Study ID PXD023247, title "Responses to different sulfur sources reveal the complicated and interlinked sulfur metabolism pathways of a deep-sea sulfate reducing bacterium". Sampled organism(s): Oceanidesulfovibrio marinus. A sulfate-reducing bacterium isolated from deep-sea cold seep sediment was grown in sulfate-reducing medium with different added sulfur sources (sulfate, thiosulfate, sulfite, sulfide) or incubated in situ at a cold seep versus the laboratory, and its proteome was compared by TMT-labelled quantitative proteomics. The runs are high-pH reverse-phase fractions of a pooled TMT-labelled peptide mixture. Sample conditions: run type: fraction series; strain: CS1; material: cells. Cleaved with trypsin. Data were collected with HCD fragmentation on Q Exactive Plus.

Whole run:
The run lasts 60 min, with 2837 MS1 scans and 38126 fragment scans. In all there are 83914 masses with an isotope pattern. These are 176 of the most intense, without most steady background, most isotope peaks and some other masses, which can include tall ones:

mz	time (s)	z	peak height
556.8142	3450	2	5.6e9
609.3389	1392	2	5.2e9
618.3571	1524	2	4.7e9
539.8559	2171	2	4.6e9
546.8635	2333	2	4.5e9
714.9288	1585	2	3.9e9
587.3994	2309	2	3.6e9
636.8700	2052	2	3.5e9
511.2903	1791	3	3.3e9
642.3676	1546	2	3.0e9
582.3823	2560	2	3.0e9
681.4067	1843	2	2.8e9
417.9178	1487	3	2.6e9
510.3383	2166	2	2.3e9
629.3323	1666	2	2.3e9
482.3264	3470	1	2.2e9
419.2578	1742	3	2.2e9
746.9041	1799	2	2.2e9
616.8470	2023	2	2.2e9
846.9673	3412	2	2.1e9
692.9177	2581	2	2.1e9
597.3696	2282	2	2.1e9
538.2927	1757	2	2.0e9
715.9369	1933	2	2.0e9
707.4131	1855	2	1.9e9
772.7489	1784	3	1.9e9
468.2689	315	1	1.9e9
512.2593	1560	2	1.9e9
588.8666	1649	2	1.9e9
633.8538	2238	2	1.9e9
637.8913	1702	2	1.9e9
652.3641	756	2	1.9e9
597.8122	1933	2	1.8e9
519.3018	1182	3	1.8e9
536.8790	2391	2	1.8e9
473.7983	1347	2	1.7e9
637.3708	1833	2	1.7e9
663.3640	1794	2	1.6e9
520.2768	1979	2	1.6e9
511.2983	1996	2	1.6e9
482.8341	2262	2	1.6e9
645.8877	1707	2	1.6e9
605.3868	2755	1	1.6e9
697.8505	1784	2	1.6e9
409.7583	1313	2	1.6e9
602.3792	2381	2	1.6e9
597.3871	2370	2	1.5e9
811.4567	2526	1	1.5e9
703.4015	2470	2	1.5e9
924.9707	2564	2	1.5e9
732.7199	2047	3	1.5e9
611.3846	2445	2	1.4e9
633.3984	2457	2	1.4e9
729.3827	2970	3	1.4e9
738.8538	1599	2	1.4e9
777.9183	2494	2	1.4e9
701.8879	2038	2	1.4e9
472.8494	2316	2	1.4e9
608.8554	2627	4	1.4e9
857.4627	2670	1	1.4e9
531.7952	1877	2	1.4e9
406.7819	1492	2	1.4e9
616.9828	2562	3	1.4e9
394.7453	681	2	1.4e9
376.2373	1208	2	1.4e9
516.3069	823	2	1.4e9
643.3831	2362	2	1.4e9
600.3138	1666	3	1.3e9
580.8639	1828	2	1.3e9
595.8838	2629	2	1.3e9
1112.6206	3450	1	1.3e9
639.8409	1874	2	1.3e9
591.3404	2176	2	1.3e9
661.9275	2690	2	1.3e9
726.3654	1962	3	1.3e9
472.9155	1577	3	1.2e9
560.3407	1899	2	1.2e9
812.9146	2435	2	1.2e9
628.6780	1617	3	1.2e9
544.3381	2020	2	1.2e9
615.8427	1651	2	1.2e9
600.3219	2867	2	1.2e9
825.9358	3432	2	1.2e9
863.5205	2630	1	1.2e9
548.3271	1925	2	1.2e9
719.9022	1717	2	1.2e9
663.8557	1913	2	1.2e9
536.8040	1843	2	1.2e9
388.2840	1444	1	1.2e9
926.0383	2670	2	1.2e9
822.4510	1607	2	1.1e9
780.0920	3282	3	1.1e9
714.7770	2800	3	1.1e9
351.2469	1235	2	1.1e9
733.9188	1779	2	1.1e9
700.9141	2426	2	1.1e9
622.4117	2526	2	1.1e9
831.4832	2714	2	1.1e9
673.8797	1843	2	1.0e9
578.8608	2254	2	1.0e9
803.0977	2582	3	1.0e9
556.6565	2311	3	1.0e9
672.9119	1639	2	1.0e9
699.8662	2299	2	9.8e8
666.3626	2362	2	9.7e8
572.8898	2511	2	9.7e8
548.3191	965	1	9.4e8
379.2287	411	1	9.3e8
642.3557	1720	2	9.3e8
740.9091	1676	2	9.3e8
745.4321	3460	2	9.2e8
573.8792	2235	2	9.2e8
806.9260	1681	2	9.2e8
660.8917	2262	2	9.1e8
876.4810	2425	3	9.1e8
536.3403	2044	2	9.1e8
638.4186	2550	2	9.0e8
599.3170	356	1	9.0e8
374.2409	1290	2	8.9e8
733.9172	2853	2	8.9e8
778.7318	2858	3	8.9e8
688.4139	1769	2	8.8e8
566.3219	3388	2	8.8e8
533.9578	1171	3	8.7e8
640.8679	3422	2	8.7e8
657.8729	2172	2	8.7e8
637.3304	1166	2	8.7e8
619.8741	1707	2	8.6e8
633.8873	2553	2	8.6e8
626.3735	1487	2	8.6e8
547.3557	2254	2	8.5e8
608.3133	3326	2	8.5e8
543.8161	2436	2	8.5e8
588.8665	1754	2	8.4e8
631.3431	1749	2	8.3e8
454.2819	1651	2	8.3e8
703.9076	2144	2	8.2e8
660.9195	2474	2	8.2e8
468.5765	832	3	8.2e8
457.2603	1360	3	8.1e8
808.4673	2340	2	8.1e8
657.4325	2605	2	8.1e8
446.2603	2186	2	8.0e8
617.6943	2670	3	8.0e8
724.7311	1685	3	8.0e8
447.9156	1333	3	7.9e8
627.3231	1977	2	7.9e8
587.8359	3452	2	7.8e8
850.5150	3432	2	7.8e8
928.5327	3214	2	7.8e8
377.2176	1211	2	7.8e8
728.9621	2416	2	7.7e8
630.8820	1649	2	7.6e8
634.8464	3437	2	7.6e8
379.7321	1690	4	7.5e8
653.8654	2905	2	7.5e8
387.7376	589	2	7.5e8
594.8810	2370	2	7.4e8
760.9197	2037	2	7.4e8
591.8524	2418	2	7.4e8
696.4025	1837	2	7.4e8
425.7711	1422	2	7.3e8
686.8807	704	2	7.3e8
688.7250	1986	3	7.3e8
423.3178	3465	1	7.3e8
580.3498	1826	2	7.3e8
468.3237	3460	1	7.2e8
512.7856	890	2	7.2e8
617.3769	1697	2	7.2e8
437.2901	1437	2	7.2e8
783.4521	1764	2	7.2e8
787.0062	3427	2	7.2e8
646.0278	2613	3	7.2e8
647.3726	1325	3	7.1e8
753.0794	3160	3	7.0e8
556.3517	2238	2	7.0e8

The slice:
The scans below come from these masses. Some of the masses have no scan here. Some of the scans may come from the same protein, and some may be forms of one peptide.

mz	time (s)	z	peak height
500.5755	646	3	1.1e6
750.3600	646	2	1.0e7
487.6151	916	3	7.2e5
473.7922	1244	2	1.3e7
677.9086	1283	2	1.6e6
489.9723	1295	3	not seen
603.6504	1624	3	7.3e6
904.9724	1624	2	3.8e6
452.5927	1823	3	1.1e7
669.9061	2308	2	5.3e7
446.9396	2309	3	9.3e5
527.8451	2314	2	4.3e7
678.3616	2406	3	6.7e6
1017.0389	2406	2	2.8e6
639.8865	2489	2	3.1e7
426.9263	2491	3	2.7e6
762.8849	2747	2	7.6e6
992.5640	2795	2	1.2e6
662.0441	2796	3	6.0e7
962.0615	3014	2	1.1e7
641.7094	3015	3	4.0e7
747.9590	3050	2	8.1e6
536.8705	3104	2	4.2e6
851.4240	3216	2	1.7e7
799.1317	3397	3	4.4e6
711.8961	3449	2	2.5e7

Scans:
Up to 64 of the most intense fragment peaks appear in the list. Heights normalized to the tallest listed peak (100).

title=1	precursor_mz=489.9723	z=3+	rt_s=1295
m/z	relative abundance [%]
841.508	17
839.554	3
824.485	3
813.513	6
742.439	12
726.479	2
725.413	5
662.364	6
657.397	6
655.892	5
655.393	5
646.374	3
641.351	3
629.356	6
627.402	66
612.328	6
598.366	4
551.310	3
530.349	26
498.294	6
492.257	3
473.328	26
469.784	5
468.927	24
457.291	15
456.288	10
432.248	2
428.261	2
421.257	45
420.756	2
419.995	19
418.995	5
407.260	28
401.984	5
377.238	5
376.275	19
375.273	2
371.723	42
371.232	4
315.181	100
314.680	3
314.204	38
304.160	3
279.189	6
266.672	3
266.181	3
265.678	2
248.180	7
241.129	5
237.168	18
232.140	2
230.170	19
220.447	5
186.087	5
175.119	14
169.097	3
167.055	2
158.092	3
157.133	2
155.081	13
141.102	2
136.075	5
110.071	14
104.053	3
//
Assigned peaks:
m/z 155.081: int PG
m/z 230.170: tag ion
m/z 237.168: y2++
m/z 265.678: y3++
m/z 314.204: y4++
m/z 315.181: b3++
m/z 371.723: b4++
m/z 376.275: y1+
m/z 421.257: b5++
m/z 469.784: b6++
m/z 473.328: y2+
m/z 498.294: b7++
m/z 530.349: y3+
m/z 612.328: b3-NH3+
m/z 627.402: y4+
m/z 629.356: b3+
m/z 725.413: b4-NH3+
m/z 742.439: b4+
m/z 813.513: a5+
m/z 824.485: b5-NH3+
m/z 839.554: y6+
m/z 841.508: b5+
Sequence: (tmt)-RQDLVPGPK(tmt), 0.99

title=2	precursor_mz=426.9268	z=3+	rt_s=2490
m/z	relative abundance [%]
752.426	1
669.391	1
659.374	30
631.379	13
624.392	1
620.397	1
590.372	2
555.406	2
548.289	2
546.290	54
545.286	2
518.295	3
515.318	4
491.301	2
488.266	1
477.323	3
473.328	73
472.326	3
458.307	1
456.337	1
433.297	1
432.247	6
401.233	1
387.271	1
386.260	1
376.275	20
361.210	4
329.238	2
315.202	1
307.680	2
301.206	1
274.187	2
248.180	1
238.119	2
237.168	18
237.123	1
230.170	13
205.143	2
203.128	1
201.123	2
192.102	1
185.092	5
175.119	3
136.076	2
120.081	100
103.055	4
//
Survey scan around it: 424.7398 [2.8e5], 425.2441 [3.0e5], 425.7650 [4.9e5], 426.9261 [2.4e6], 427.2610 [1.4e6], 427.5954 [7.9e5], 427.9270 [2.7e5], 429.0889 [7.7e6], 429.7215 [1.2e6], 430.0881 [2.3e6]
Assigned peaks:
m/z 120.081: immonium F
m/z 230.170: tag ion
m/z 237.168: y2++
m/z 361.210: b1+
m/z 376.275: y1+
m/z 432.247: b2+
m/z 473.328: y2+
m/z 518.295: a3+
m/z 546.290: b3+
m/z 620.397: y3+
m/z 631.379: a4+
m/z 659.374: b4+
Sequence: (tmt)-MANIFPK(tmt), 0.99

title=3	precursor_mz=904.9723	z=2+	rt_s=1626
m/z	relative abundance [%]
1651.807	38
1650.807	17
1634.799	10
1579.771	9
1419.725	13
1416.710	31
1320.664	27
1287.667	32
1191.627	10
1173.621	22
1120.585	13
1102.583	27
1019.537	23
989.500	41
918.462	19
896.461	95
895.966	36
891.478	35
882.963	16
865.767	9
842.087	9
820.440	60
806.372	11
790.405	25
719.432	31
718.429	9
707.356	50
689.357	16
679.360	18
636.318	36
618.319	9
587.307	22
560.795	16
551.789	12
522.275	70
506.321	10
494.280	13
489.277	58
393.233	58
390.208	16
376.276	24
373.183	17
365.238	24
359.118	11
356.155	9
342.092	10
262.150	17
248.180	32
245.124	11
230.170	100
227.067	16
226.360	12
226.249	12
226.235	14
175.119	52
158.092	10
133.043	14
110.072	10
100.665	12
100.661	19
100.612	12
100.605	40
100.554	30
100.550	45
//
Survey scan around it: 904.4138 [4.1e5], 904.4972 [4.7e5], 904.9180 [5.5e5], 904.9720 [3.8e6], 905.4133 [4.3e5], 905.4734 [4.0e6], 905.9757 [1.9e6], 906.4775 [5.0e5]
Assigned peaks:
m/z 158.092: y1-NH3+
m/z 175.119: y1+
m/z 230.170: tag ion
m/z 245.124: y2-NH3+
m/z 262.150: y2+
m/z 365.238: a1+
m/z 373.183: y3-NH3+
m/z 390.208: y3+
m/z 393.233: b1+
m/z 489.277: y4+
m/z 494.280: a2+
m/z 522.275: b2+
m/z 551.789: y10++
m/z 618.319: y5+
m/z 636.318: b3+
m/z 679.360: a4+
m/z 689.357: y6+
m/z 707.356: b4+
m/z 790.405: y7+
m/z 820.440: b5+
m/z 891.478: b6+
m/z 895.966: prec-H2O++
m/z 896.461: prec-NH3++
m/z 918.462: y8+
m/z 989.500: y9+
m/z 1019.537: b7+
m/z 1102.583: y10+
m/z 1120.585: b8+
m/z 1173.621: y11+
m/z 1191.627: b9+
m/z 1287.667: y12+
m/z 1320.664: b10+
m/z 1416.710: y13+
m/z 1419.725: b11+
Sequence: (tmt)-YENALAQTAEVQSR, 0.99

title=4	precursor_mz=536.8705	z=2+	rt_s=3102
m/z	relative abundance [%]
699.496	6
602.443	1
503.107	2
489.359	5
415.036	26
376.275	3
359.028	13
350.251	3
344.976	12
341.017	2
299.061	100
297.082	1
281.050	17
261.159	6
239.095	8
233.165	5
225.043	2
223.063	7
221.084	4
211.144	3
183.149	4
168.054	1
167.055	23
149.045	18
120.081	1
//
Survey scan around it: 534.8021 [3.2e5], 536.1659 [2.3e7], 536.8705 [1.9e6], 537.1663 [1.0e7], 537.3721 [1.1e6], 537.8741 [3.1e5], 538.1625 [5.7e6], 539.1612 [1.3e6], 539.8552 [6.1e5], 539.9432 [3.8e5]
Assigned peaks:
m/z 120.081: immonium F
m/z 233.165: a2+
m/z 261.159: b2+
m/z 350.251: y4++
m/z 376.275: y1+
m/z 489.359: y2+
m/z 602.443: y3+
m/z 699.496: y4+
Sequence: IFLPIIK(tmt), 0.90

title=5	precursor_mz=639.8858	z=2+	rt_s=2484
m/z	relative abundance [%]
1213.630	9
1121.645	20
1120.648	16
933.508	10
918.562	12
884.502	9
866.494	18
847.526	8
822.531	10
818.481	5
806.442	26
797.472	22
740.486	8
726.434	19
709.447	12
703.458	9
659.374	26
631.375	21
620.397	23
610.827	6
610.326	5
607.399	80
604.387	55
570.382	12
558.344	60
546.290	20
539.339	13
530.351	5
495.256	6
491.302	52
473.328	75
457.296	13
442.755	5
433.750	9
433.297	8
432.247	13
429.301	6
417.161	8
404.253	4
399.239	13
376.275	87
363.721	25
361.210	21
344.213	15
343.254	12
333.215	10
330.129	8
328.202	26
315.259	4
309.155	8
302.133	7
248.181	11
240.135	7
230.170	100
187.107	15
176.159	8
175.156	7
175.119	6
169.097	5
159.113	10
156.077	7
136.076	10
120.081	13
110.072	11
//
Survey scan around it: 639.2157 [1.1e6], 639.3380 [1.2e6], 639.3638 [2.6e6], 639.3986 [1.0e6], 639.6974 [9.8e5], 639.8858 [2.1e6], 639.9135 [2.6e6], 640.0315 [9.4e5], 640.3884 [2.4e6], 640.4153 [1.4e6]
Same neutral mass as scan 2, in a different charge state and at about the same time. Recurring here: scan 2's b1+, b2+, b3+, b4+, y1+, y2+ and y3+.
Assigned peaks:
m/z 120.081: immonium F
m/z 230.170: tag ion
m/z 333.215: a1+
m/z 361.210: b1+
m/z 376.275: y1+
m/z 404.253: a2+
m/z 432.247: b2+
m/z 473.328: y2+
m/z 546.290: b3+
m/z 620.397: y3+
m/z 631.375: prec-NH3++
m/z 659.374: b4+
m/z 806.442: b5+
m/z 847.526: y5+
m/z 918.562: y6+
Sequence: (tmt)-MANIFPK(tmt), 0.99
Likely co-fragmented peptide: (tmt)-ISQPAASVDDVLDK(tmt) [z=3] - y2+ 491.302, b3+ 558.344, y3+ 604.387, y4+ 703.458, b5+ 726.434, b6+ 797.472, y5+ 818.481, b7+ 884.502, y6+ 933.508, b10+ 1213.630

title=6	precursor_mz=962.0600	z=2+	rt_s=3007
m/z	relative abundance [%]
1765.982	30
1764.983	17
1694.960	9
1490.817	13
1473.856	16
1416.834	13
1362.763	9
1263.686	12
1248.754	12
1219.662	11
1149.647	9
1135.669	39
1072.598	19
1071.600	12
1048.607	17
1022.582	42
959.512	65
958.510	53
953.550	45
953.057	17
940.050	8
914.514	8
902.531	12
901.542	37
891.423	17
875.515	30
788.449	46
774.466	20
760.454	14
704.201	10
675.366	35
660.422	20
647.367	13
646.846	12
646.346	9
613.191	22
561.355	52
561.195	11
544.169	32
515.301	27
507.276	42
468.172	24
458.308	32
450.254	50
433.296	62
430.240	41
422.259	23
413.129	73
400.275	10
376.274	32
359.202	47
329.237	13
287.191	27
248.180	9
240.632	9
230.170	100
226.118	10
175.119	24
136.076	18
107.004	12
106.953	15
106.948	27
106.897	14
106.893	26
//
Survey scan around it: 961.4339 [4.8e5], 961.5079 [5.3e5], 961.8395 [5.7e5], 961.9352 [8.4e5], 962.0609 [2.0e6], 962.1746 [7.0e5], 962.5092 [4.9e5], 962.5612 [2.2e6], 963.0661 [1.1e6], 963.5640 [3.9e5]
Assigned peaks:
m/z 136.076: immonium Y
m/z 226.118: int GPA
m/z 230.170: tag ion
m/z 287.191: b1+
m/z 376.274: y1+
m/z 422.259: a2+
m/z 433.296: y2+
m/z 450.254: b2+
m/z 507.276: b3+
m/z 561.355: y3+
m/z 647.367: a5+
m/z 660.422: y4+
m/z 675.366: b5+
m/z 760.454: a6+
m/z 774.466: y5+
m/z 788.449: b6+
m/z 875.515: y6+
m/z 953.057: prec-H2O++
m/z 953.550: prec-NH3++
m/z 1022.582: y7+
m/z 1048.607: b8+
m/z 1135.669: y8+
m/z 1149.647: b9+
m/z 1248.754: y9+
m/z 1263.686: b10+
m/z 1362.763: b11+
m/z 1416.834: y11+
m/z 1473.856: y12+
m/z 1490.817: b12+
Sequence: (tmt)-GYGPALLFTNVQGK(tmt), 0.99

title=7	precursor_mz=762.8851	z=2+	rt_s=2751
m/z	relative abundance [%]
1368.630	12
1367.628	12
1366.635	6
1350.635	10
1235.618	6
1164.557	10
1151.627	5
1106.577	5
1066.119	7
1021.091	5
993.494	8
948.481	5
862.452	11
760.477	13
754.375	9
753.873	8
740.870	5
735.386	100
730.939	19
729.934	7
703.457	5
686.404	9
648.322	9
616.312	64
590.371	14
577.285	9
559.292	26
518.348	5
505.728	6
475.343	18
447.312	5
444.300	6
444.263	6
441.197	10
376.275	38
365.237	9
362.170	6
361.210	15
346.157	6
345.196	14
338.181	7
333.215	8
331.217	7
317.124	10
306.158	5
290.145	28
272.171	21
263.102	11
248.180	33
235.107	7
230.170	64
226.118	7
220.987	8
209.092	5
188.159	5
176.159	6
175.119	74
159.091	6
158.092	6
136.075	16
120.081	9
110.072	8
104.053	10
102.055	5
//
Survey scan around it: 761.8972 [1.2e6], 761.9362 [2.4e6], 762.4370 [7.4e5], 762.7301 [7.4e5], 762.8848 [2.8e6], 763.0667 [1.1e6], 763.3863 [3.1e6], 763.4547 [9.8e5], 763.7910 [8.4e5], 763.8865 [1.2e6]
Assigned peaks:
m/z 102.055: immonium E
m/z 104.053: immonium M
m/z 158.092: y1-NH3+
m/z 175.119: y1+
m/z 230.170: tag ion
m/z 290.145: y2+
m/z 333.215: a1+
m/z 361.210: b1+
m/z 577.285: b3+
m/z 648.322: b4+
m/z 753.873: prec-H2O++
m/z 754.375: prec-NH3++
m/z 862.452: b6+
m/z 948.481: y8+
m/z 993.494: b7+
m/z 1106.577: b8+
m/z 1164.557: y10+
m/z 1235.618: b9+
m/z 1350.635: b10+
Sequence: (tmt)-MSEALTMLEDR, 0.99

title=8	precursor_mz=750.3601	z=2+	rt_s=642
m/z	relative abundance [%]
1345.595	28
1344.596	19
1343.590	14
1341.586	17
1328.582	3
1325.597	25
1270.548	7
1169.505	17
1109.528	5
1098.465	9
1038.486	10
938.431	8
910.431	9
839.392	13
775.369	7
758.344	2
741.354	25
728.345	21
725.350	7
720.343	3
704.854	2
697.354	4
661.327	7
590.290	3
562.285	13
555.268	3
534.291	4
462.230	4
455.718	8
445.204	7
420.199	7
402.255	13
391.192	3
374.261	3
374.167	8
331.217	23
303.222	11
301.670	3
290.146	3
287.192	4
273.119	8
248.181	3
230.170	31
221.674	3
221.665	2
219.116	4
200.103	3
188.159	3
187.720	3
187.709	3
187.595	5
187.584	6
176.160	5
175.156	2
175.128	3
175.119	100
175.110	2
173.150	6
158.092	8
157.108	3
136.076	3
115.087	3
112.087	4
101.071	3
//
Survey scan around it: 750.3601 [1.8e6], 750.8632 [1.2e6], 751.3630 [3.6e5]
Assigned peaks:
m/z 101.071: immonium Q
m/z 112.087: immonium R-NH3
m/z 136.076: immonium Y
m/z 157.108: y1-H2O+
m/z 158.092: y1-NH3+
m/z 175.119: y1+
m/z 200.103: int AQ
m/z 230.170: tag ion
m/z 273.119: y2-NH3+
m/z 290.146: y2+
m/z 303.222: a1+
m/z 331.217: b1+
m/z 374.167: y3-NH3+
m/z 374.261: a2+
m/z 391.192: y3+
m/z 402.255: b2+
m/z 445.204: y4-NH3+
m/z 462.230: y4+
m/z 534.291: a3+
m/z 562.285: b3+
m/z 590.290: y5+
m/z 661.327: y6+
m/z 697.354: a4+
m/z 725.350: b4+
m/z 741.354: prec-H2O++
m/z 758.344: y7-NH3+
m/z 775.369: y7+
m/z 839.392: b5+
m/z 910.431: b6+
m/z 938.431: y8+
m/z 1038.486: b7+
m/z 1098.465: y9+
m/z 1109.528: b8+
m/z 1169.505: y10+
m/z 1325.597: b10+
Sequence: (tmt)-TAC(cam)YNAQATDR, 0.99

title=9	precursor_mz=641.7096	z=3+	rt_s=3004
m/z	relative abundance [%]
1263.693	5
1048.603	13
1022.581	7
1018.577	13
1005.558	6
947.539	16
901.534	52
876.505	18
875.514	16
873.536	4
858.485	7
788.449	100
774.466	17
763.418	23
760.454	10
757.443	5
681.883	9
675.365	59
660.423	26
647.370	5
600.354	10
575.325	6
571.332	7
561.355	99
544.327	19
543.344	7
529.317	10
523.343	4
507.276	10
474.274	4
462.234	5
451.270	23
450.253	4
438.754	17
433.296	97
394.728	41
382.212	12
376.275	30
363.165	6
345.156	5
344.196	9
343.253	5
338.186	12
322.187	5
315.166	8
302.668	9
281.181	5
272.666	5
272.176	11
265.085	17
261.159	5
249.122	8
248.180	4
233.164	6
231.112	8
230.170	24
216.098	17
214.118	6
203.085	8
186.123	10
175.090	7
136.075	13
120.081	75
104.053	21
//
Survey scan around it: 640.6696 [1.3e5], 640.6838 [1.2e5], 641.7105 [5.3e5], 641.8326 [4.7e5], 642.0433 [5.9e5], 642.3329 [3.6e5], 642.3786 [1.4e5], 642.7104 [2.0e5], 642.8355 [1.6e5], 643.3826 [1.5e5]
The same neutral mass as scan 6, at another charge and at about the same time. Shared peaks include that scan's b10+, y1+, y2+, y3+, y4+, y5+, y6+ and y7+.
Assigned peaks:
m/z 120.081: immonium F
m/z 136.075: immonium Y
m/z 186.123: int NV-CO
m/z 214.118: int NV
m/z 216.098: int TN
m/z 230.170: tag ion
m/z 231.112: int FT-H2O
m/z 233.164: int LF-CO
m/z 249.122: int FT
m/z 261.159: int LF
m/z 272.666: y3-NH3++
m/z 281.181: y3++
m/z 315.166: int TNV
m/z 345.156: int FTN-H2O
m/z 363.165: int FTN
m/z 376.275: y1+
m/z 433.296: y2+
m/z 450.253: b2+
m/z 462.234: int FTNV
m/z 507.276: b3+
m/z 543.344: y3-H2O+
m/z 544.327: y3-NH3+
m/z 561.355: y3+
m/z 647.370: a5+
m/z 660.423: y4+
m/z 675.365: b5+
m/z 757.443: y5-NH3+
m/z 760.454: a6+
m/z 774.466: y5+
m/z 788.449: b6+
m/z 858.485: y6-NH3+
m/z 873.536: a7+
m/z 875.514: y6+
m/z 901.534: b7+
m/z 1005.558: y7-NH3+
m/z 1022.581: y7+
m/z 1048.603: b8+
m/z 1263.693: b10+
Sequence: (tmt)-GYGPALLFTNVQGK(tmt), 0.99

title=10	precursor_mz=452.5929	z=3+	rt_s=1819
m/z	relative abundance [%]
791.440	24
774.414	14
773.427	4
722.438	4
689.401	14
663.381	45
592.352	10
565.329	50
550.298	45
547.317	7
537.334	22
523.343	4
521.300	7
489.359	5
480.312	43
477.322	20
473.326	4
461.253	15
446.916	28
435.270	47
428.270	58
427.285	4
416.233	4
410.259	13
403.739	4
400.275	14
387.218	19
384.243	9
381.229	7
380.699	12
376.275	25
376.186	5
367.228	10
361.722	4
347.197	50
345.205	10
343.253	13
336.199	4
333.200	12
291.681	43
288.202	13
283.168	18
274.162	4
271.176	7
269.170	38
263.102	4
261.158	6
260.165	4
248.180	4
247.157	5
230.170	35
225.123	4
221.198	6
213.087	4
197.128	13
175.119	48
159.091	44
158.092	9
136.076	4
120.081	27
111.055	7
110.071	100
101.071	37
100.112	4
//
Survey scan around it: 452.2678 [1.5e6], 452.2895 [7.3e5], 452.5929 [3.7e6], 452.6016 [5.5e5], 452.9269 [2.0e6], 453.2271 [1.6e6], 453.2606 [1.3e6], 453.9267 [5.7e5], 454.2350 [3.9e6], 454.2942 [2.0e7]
Assigned peaks:
m/z 101.071: immonium Q
m/z 110.071: immonium H
m/z 120.081: immonium F
m/z 158.092: y1-NH3+
m/z 175.119: y1+
m/z 230.170: tag ion
m/z 261.158: int FL
m/z 263.102: int DF
m/z 271.176: y2-NH3+
m/z 274.162: b3-H2O++
m/z 283.168: b3++
m/z 288.202: y2+
m/z 347.197: b4++
m/z 376.186: int LDF
m/z 387.218: y6-H2O++
m/z 400.275: a2+
m/z 403.739: b5++
m/z 410.259: b2-H2O+
m/z 428.270: b2+
m/z 435.270: y3+
m/z 446.916: prec-NH3+++
m/z 461.253: b6++
m/z 537.334: a3+
m/z 547.317: b3-H2O+
m/z 550.298: y4+
m/z 565.329: b3+
m/z 663.381: y5+
m/z 773.427: y6-H2O+
m/z 774.414: y6-NH3+
m/z 791.440: y6+
Sequence: (tmt)-PTHQLDFLR, 0.99

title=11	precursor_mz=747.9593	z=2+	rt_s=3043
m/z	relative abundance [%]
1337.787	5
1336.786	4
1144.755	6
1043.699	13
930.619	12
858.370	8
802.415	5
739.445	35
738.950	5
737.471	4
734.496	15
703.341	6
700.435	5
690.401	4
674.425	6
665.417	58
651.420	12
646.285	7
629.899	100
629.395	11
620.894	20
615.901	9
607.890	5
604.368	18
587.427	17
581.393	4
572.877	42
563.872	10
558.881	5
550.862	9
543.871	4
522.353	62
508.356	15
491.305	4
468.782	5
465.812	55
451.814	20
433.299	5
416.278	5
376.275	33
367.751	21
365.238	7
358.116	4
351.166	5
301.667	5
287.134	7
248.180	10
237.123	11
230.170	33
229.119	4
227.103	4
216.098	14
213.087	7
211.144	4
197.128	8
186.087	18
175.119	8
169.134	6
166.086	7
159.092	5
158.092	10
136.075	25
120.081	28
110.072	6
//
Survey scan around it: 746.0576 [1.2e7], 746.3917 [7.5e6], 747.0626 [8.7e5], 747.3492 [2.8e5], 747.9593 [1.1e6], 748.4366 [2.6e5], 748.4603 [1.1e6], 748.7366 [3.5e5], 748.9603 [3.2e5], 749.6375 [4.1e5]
Assigned peaks:
m/z 120.081: immonium F
m/z 158.092: int NA-CO
m/z 166.086: y1+
m/z 169.134: int PV-CO
m/z 186.087: int NA
m/z 197.128: int PV
m/z 216.098: int TN
m/z 230.170: tag ion
m/z 237.123: y2+
m/z 287.134: int TNA
m/z 351.166: y3+
m/z 465.812: b4++
m/z 522.353: b5++
m/z 563.872: b6-H2O++
m/z 572.877: b6++
m/z 587.427: b1+
m/z 620.894: b7-H2O++
m/z 629.899: b7++
m/z 665.417: b8++
m/z 734.496: b2+
m/z 738.950: prec-H2O++
m/z 739.445: prec-NH3++
m/z 930.619: b4+
m/z 1043.699: b5+
m/z 1144.755: b6+
Sequence: (tmt)-K(tmt)FPVLTNAF, 0.99

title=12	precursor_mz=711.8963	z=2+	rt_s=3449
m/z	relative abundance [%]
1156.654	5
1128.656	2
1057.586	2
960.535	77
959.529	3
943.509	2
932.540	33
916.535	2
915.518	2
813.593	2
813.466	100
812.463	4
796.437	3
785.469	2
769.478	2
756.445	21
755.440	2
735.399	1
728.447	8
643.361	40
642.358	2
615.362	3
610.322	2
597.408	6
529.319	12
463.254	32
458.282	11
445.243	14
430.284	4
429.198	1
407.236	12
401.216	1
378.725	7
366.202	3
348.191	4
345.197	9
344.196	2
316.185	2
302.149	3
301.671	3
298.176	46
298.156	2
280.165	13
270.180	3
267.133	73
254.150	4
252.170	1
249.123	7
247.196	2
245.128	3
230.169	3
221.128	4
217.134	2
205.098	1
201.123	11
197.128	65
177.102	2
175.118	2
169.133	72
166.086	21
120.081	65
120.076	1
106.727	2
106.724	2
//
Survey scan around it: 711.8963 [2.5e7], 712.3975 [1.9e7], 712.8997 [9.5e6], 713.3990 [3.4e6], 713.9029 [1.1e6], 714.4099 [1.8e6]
Assigned peaks:
m/z 120.081: immonium F
m/z 166.086: y1+
m/z 169.133: int PV-CO
m/z 177.102: int GF-CO
m/z 197.128: int PV
m/z 201.123: int VT
m/z 205.098: int GF
m/z 217.134: int FP-CO
m/z 230.169: tag ion
m/z 245.128: int FP
m/z 249.123: y2-H2O+
m/z 267.133: y2+
m/z 280.165: int PVT-H2O
m/z 298.176: int PVT
m/z 302.149: int GFP
m/z 344.196: int FPV
m/z 345.197: b1+
m/z 348.191: y3-H2O+
m/z 366.202: y3+
m/z 401.216: int GFPV
m/z 430.284: a2+
m/z 445.243: y4-H2O+
m/z 458.282: b2+
m/z 463.254: y4+
m/z 529.319: b3+
m/z 610.322: y5+
m/z 615.362: a4+
m/z 643.361: b4+
m/z 728.447: a5+
m/z 756.445: b5+
m/z 785.469: a6+
m/z 796.437: b6-NH3+
m/z 813.466: b6+
m/z 932.540: a7+
m/z 943.509: b7-NH3+
m/z 960.535: b7+
m/z 1057.586: b8+
m/z 1128.656: a9+
m/z 1156.654: b9+
Sequence: (tmt)-DLANLGFPVTF, 0.99

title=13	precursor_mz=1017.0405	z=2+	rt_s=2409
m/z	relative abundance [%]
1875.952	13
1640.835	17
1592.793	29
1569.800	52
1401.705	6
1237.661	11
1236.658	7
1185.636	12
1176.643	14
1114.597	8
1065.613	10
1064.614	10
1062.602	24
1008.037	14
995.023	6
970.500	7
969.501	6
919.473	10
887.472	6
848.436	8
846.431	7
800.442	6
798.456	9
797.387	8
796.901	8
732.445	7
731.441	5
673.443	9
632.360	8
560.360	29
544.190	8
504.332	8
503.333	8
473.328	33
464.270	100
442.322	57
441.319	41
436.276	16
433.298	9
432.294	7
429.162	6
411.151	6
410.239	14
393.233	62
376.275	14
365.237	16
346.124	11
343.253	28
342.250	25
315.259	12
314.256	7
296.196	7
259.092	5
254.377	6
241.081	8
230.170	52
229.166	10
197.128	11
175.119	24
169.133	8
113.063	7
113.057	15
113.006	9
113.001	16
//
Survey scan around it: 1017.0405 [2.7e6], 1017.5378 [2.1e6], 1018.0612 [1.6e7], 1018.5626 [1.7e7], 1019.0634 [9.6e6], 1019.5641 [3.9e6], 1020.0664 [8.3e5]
Assigned peaks:
m/z 175.119: y1+
m/z 230.170: tag ion
m/z 365.237: a1+
m/z 393.233: b1+
m/z 436.276: a2+
m/z 464.270: b2+
m/z 632.360: b4+
m/z 800.442: y7+
m/z 848.436: b6+
m/z 887.472: y8+
m/z 919.473: b7+
m/z 1008.037: prec-H2O++
m/z 1114.597: y11+
m/z 1185.636: y12+
m/z 1401.705: y14+
m/z 1569.800: y16+
m/z 1640.835: y17+
Sequence: (tmt)-YAPASEAVGASGPAWTLR, 0.90

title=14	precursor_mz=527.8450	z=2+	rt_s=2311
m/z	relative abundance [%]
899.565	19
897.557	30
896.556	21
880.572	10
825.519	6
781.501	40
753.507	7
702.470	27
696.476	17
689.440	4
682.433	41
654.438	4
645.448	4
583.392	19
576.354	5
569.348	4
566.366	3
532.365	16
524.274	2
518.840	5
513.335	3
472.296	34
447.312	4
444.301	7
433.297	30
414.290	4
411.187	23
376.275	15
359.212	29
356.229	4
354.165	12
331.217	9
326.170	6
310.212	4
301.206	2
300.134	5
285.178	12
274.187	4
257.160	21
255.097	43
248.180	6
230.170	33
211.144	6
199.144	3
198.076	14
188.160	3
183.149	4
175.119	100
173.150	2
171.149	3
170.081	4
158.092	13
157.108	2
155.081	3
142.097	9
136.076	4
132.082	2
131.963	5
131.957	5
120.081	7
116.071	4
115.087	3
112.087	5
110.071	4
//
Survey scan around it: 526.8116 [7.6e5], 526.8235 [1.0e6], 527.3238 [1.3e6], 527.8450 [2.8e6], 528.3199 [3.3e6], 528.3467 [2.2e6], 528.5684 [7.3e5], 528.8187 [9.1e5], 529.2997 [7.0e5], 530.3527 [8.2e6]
Assigned peaks:
m/z 112.087: immonium R-NH3
m/z 157.108: y1-H2O+
m/z 158.092: y1-NH3+
m/z 171.149: int VV-CO
m/z 175.119: y1+
m/z 183.149: int LP-CO
m/z 199.144: int VV
m/z 211.144: int LP
m/z 230.170: tag ion
m/z 257.160: y2-NH3+
m/z 274.187: y2+
m/z 310.212: int PLV
m/z 331.217: a1+
m/z 356.229: y3-NH3+
m/z 359.212: b1+
m/z 444.301: a2+
m/z 472.296: b2+
m/z 518.840: prec-H2O++
m/z 566.366: y5-NH3+
m/z 569.348: b3+
m/z 583.392: y5+
m/z 654.438: a4+
m/z 682.433: b4+
m/z 696.476: y6+
m/z 753.507: a5+
m/z 781.501: b5+
m/z 880.572: b6+
Sequence: (tmt)-ELPLVVR, 0.99

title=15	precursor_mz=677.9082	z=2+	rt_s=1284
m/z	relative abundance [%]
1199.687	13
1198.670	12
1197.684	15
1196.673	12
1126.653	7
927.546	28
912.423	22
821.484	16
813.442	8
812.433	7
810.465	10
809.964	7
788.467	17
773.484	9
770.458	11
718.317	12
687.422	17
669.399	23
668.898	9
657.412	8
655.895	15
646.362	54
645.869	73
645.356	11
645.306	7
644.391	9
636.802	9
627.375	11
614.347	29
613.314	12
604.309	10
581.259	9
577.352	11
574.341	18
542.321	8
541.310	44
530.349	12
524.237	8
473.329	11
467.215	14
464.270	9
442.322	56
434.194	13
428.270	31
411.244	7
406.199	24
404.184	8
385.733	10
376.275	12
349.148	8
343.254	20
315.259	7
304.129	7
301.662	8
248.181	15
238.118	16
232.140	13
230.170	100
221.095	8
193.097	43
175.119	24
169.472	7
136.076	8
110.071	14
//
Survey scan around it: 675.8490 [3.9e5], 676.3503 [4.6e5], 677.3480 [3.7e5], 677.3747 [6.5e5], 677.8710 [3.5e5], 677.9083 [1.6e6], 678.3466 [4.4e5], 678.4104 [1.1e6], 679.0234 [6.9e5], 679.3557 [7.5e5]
Assigned peaks:
m/z 230.170: tag ion
m/z 376.275: y1+
m/z 428.270: b2+
m/z 473.329: y2+
m/z 530.349: y3+
m/z 644.391: y4+
m/z 668.898: prec-H2O++
m/z 669.399: prec-NH3++
m/z 927.546: y7+
Sequence: (tmt)-PTPSVNGPK(tmt), 0.80

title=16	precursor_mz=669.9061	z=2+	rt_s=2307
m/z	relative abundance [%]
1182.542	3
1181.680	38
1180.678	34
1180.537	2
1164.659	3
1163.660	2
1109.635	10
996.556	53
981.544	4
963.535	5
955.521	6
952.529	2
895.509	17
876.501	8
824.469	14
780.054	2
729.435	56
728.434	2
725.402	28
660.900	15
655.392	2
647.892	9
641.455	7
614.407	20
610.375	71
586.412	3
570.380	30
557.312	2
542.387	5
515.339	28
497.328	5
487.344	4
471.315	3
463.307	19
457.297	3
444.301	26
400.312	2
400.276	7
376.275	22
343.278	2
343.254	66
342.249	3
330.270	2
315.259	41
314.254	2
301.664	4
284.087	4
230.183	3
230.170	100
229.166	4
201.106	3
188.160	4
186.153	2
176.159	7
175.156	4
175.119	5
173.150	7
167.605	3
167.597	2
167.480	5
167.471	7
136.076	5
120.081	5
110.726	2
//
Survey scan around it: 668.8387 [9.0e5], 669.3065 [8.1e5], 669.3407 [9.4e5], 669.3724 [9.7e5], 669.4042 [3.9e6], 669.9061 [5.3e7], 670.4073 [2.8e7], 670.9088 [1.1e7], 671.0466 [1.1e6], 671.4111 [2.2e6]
Assigned peaks:
m/z 120.081: immonium F
m/z 230.170: tag ion
m/z 315.259: a1+
m/z 343.254: b1+
m/z 376.275: y1+
m/z 444.301: b2+
m/z 463.307: y2+
m/z 487.344: a3+
m/z 497.328: b3-H2O+
m/z 515.339: b3+
m/z 586.412: a4+
m/z 610.375: y3+
m/z 614.407: b4+
m/z 660.900: prec-H2O++
m/z 725.402: y4+
m/z 729.435: b5+
m/z 824.469: y5+
m/z 876.501: b6+
m/z 895.509: y6+
m/z 963.535: b7+
m/z 996.556: y7+
Sequence: (tmt)-ITAVDFSK(tmt), 0.99

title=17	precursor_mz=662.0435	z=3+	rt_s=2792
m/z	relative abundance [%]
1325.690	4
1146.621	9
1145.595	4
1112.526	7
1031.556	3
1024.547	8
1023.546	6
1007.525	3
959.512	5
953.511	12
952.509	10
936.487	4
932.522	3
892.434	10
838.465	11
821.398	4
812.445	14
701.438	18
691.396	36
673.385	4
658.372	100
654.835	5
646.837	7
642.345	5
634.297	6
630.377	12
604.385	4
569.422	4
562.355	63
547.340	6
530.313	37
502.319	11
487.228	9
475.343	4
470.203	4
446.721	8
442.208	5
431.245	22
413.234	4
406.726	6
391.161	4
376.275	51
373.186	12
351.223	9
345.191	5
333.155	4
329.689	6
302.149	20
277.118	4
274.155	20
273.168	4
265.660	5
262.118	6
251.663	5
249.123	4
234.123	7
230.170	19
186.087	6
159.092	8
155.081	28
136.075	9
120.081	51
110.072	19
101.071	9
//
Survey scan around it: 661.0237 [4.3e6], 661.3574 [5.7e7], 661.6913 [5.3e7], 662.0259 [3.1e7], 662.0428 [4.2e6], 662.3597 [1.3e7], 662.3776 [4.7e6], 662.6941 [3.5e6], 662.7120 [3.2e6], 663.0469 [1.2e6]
Assigned peaks:
m/z 110.072: immonium H
m/z 120.081: immonium F
m/z 230.170: tag ion
m/z 351.223: y4++
m/z 376.275: y1+
m/z 475.343: y2+
m/z 569.422: b3+
m/z 604.385: y3+
m/z 642.345: b9++
m/z 701.438: y4+
m/z 1146.621: b8+
Sequence: (tmt)-LLLFGEEDHPEVK(tmt), 0.99
Likely co-fragmented peptide: (tmt)-GGSVQPGFANFEWK(tmt) [z=3] - b3+ 431.245, b4+ 530.313, y2+ 562.355, b5+ 658.372, y3+ 691.396, b7+ 812.445, y4+ 838.465, y5+ 952.509, b8+ 959.512, y6+ 1023.546

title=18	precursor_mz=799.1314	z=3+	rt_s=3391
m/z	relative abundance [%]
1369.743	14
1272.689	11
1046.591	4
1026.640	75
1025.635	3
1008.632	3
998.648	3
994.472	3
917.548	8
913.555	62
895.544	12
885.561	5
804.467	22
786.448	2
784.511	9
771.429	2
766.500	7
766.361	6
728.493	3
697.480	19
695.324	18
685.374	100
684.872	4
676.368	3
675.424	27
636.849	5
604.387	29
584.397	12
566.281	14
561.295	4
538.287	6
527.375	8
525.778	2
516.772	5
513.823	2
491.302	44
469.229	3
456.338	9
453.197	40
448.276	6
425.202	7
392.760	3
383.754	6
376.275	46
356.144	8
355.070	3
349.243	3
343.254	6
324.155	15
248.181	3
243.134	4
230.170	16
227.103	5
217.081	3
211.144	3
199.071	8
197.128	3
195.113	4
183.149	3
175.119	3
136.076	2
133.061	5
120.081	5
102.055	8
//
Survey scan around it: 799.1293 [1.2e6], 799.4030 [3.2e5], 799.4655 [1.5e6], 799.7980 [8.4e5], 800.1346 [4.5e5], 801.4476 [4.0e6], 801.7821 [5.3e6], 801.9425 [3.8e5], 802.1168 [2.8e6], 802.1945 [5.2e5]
Assigned peaks:
m/z 102.055: immonium E
m/z 183.149: int LP-CO
m/z 195.113: int PP
m/z 199.071: int SE-H2O
m/z 211.144: int LP
m/z 217.081: int SE
m/z 227.103: int PE
m/z 230.170: tag ion
m/z 243.134: int EL
m/z 324.155: int PPE
m/z 343.254: b1+
m/z 356.144: int PEE
m/z 376.275: y1+
m/z 453.197: int PPEE
m/z 456.338: b2+
m/z 469.229: int PEEI
m/z 491.302: y2+
m/z 527.375: b3+
m/z 566.281: int PPEEI
m/z 584.397: b4+
m/z 604.387: y3+
m/z 636.849: y9++
m/z 675.424: y4+
m/z 676.368: y10-H2O++
m/z 685.374: y10++
m/z 695.324: int PPEEIE
m/z 697.480: b5+
m/z 766.500: b6-H2O+
m/z 784.511: b6+
m/z 786.448: y5-H2O+
m/z 804.467: y5+
m/z 885.561: a7+
m/z 895.544: b7-H2O+
m/z 913.555: b7+
m/z 917.548: y6+
m/z 998.648: a8+
m/z 1008.632: b8-H2O+
m/z 1026.640: b8+
m/z 1046.591: y7+
m/z 1272.689: y9+
m/z 1369.743: y10+
Sequence: (tmt)-LIAGLSELPPEEIEAIDK(tmt), 0.99

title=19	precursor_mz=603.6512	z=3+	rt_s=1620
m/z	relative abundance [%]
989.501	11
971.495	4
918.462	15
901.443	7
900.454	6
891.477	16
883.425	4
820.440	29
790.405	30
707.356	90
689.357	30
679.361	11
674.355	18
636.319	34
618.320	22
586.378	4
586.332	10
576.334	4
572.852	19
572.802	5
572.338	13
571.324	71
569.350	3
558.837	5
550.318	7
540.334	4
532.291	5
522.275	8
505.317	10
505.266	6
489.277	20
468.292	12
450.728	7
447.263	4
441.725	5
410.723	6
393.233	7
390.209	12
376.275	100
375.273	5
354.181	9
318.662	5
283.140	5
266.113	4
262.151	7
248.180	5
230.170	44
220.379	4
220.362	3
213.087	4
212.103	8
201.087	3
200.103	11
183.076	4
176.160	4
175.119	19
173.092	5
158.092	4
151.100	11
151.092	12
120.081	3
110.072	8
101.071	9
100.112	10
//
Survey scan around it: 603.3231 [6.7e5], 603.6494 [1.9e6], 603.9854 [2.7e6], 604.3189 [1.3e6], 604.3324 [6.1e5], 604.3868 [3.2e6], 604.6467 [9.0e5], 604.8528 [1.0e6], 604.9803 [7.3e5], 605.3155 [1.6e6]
Same neutral mass as scan 3, at another charge and at about the same time. Shared peaks include scan 3's y2+, y3+, y4+, y5+, y6+, y7+, y8+ and y9+.
Assigned peaks:
m/z 101.071: immonium Q
m/z 158.092: y1-NH3+
m/z 173.092: int TA
m/z 175.119: y1+
m/z 183.076: int AE-H2O
m/z 200.103: int AQ
m/z 201.087: int AE
m/z 230.170: tag ion
m/z 262.151: y2+
m/z 390.209: y3+
m/z 393.233: b1+
m/z 450.728: y8-H2O++
m/z 489.277: y4+
m/z 522.275: b2+
m/z 618.320: y5+
m/z 636.319: b3+
m/z 679.361: a4+
m/z 689.357: y6+
m/z 707.356: b4+
m/z 790.405: y7+
m/z 820.440: b5+
m/z 891.477: b6+
m/z 900.454: y8-H2O+
m/z 901.443: y8-NH3+
m/z 918.462: y8+
m/z 971.495: y9-H2O+
m/z 989.501: y9+
Sequence: (tmt)-YENALAQTAEVQSR, 0.99

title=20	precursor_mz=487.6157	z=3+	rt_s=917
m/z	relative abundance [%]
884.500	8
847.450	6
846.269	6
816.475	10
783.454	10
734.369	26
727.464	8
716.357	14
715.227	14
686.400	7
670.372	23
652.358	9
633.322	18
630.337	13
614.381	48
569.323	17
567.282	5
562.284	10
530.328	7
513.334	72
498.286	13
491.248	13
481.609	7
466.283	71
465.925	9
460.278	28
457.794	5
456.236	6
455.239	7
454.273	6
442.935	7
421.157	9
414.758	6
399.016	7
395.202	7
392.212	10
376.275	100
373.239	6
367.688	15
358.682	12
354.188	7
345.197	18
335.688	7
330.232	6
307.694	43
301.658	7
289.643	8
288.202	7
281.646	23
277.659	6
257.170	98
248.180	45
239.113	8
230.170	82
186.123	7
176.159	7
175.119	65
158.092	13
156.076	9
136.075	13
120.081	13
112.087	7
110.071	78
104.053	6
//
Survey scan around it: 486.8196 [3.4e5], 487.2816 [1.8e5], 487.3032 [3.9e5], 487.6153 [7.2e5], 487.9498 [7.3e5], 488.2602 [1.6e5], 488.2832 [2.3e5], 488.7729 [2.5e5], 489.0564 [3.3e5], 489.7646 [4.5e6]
Assigned peaks:
m/z 104.053: immonium M
m/z 110.071: immonium H
m/z 230.170: tag ion
m/z 239.113: int TH
m/z 257.170: y2++
m/z 307.694: y3++
m/z 376.275: y1+
m/z 414.758: y5++
m/z 466.283: prec-CH4SO+++
m/z 481.609: prec-H2O+++
m/z 491.248: b2+
m/z 498.286: b3-CH4SO+
m/z 513.334: y2+
m/z 562.284: b3+
m/z 569.323: b4-CH4SO+
m/z 614.381: y3+
m/z 633.322: b4+
m/z 670.372: b5-CH4SO+
m/z 716.357: b5-H2O+
m/z 727.464: y4+
m/z 734.369: b5+
m/z 783.454: b6-CH4SO+
m/z 847.450: b6+
m/z 884.500: b7-CH4SO+
Sequence: (tmt)-M(ox)NAATLTHK(tmt), 0.99

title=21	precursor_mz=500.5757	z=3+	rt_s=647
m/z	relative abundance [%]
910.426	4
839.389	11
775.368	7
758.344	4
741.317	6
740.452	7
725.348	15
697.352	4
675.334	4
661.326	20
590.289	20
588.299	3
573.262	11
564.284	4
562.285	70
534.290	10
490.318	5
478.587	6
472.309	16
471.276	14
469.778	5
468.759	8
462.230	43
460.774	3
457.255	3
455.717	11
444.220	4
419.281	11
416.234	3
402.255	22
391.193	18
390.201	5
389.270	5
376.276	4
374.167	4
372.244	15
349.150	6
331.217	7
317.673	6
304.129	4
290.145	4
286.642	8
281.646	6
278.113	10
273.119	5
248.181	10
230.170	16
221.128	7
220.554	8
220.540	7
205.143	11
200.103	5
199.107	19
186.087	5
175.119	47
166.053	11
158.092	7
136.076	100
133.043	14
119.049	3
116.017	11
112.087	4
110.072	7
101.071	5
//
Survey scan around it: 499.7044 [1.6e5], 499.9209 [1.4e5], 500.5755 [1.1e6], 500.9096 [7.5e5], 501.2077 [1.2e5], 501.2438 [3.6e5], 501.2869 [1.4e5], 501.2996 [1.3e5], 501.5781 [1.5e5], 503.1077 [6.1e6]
The same neutral mass as scan 8, at another charge and at about the same time. Recurring here: that scan's b6+, y1+, y2+, y3+, y4+, y5+, y6+ and y7+.
Assigned peaks:
m/z 101.071: immonium Q
m/z 112.087: immonium R-NH3
m/z 133.043: immonium C(cam)
m/z 136.076: immonium Y
m/z 158.092: y1-NH3+
m/z 175.119: y1+
m/z 186.087: int NA
m/z 200.103: int AQ
m/z 230.170: tag ion
m/z 273.119: y2-NH3+
m/z 278.113: int YN
m/z 286.642: y5-H2O++
m/z 290.145: y2+
m/z 331.217: b1+
m/z 349.150: int YNA
m/z 374.167: y3-NH3+
m/z 391.193: y3+
m/z 402.255: b2+
m/z 444.220: y4-H2O+
m/z 462.230: y4+
m/z 534.290: a3+
m/z 562.285: b3+
m/z 573.262: y5-NH3+
m/z 590.289: y5+
m/z 661.326: y6+
m/z 697.352: a4+
m/z 725.348: b4+
m/z 758.344: y7-NH3+
m/z 775.368: y7+
m/z 839.389: b5+
m/z 910.426: b6+
Sequence: (tmt)-TAC(cam)YNAQATDR, 0.99

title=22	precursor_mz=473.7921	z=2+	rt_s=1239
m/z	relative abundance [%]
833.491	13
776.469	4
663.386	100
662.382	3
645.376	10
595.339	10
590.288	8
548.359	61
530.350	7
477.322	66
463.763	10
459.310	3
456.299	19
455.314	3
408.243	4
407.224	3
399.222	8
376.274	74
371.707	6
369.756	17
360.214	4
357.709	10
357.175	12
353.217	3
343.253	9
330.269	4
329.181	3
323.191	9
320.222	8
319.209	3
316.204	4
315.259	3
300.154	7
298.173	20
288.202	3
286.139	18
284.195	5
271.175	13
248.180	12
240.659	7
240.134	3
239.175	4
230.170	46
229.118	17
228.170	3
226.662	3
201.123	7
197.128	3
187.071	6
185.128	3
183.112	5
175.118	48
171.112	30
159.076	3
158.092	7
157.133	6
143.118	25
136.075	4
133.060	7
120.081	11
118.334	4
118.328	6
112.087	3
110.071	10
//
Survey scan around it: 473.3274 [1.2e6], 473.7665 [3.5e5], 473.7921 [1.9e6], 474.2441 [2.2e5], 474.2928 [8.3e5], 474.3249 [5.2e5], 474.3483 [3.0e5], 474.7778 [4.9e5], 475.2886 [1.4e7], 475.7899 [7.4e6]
Assigned peaks:
m/z 143.118: a2+
m/z 159.076: int DA-CO
m/z 171.112: b2+
m/z 187.071: int DA
m/z 201.123: int ID-CO
m/z 229.118: int ID
m/z 230.170: tag ion
m/z 284.195: b3+
m/z 286.139: int GID
m/z 300.154: int IDA
m/z 323.191: y4-H2O++
m/z 357.175: int GIDA
m/z 376.274: y1+
m/z 399.222: b4+
m/z 408.243: y6-H2O++
m/z 459.310: y2-H2O+
m/z 477.322: y2+
m/z 530.350: y3-H2O+
m/z 548.359: y3+
m/z 645.376: y4-H2O+
m/z 663.386: y4+
m/z 776.469: y5+
m/z 833.491: y6+
Sequence: LGIDATK(tmt), 0.99

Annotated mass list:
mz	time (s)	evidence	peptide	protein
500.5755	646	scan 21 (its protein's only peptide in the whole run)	(tmt)-TAC(cam)YNAQATDR	LTXXQ motif family protein (A0ABX6NJ67) (rests on one peptide)
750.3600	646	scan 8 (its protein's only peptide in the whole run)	(tmt)-TAC(cam)YNAQATDR	LTXXQ motif family protein (A0ABX6NJ67) (rests on one peptide)
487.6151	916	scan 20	(tmt)-M(ox)NAATLTHK(tmt)	HTH merR-type domain-containing protein (A0A6P1ZL34)
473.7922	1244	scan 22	LGIDATK(tmt)	Menaquinone biosynthesis decarboxylase (A0ABX6NMV2)
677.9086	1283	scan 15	(tmt)-PTPSVNGPK(tmt) (uncertain)	Divergent polysaccharide deacetylase family protein (A0ABX6NED5), if the peptide is right
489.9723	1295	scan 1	(tmt)-RQDLVPGPK(tmt)	Divergent polysaccharide deacetylase family protein (A0ABX6NED5)
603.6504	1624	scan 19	(tmt)-YENALAQTAEVQSR	HTH merR-type domain-containing protein (A0A6P1ZL34)
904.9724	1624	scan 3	(tmt)-YENALAQTAEVQSR	HTH merR-type domain-containing protein (A0A6P1ZL34)
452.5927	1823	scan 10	(tmt)-PTHQLDFLR	Divergent polysaccharide deacetylase family protein (A0ABX6NED5)
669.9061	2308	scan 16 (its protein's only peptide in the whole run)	(tmt)-ITAVDFSK(tmt)	menG (rests on one peptide)
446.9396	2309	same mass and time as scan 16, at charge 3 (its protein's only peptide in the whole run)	(tmt)-ITAVDFSK(tmt)	menG (rests on one peptide)
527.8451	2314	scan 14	(tmt)-ELPLVVR	HTH merR-type domain-containing protein (A0A6P1ZL34)
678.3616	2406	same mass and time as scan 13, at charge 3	(tmt)-YAPASEAVGASGPAWTLR	HTH merR-type domain-containing protein (A0A6P1ZL34)
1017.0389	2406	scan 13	(tmt)-YAPASEAVGASGPAWTLR	HTH merR-type domain-containing protein (A0A6P1ZL34)
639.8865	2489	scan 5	(tmt)-MANIFPK(tmt)	Menaquinone biosynthesis decarboxylase (A0ABX6NMV2)
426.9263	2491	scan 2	(tmt)-MANIFPK(tmt)	Menaquinone biosynthesis decarboxylase (A0ABX6NMV2)
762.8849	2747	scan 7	(tmt)-MSEALTMLEDR	HTH merR-type domain-containing protein (A0A6P1ZL34)
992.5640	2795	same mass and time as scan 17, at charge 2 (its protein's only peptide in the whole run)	(tmt)-LLLFGEEDHPEVK(tmt)	ispH (rests on one peptide)
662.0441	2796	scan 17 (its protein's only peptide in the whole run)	(tmt)-LLLFGEEDHPEVK(tmt)	ispH (rests on one peptide)
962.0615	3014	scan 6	(tmt)-GYGPALLFTNVQGK(tmt)	Menaquinone biosynthesis decarboxylase (A0ABX6NMV2)
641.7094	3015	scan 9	(tmt)-GYGPALLFTNVQGK(tmt)	Menaquinone biosynthesis decarboxylase (A0ABX6NMV2)
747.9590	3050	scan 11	(tmt)-K(tmt)FPVLTNAF	Menaquinone biosynthesis decarboxylase (A0ABX6NMV2)
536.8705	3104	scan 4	IFLPIIK(tmt)	Menaquinone biosynthesis decarboxylase (A0ABX6NMV2)
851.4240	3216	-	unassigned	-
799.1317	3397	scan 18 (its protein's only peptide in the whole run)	(tmt)-LIAGLSELPPEEIEAIDK(tmt)	HTH marR-type domain-containing protein (A0A6P1ZCS6) (rests on one peptide)
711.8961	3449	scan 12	(tmt)-DLANLGFPVTF	Divergent polysaccharide deacetylase family protein (A0ABX6NED5)

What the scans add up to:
- Scans 1, 10 and 12: 3 peptides of Divergent polysaccharide deacetylase family protein (E8L03_06140, A0ABX6NED5). These scans cover residues 206-223 and 249-259 of its 464 residues. Scan 15 may belong here too.
- Scans 2, 4, 5, 6, 9, 11 and 22: 5 peptides of Menaquinone biosynthesis decarboxylase (E8L03_19460, A0ABX6NMV2). These scans cover residues 42-64, 111-117, 331-337 and 441-447 of its 495 residues.
- Scans 3, 7, 13, 14, 19 and 20: 5 peptides of HTH merR-type domain-containing protein (DQK91_03845, A0A6P1ZL34). These scans cover residues 1-9, 113-126, 145-155, 336-342 and 384-401 of its 456 residues.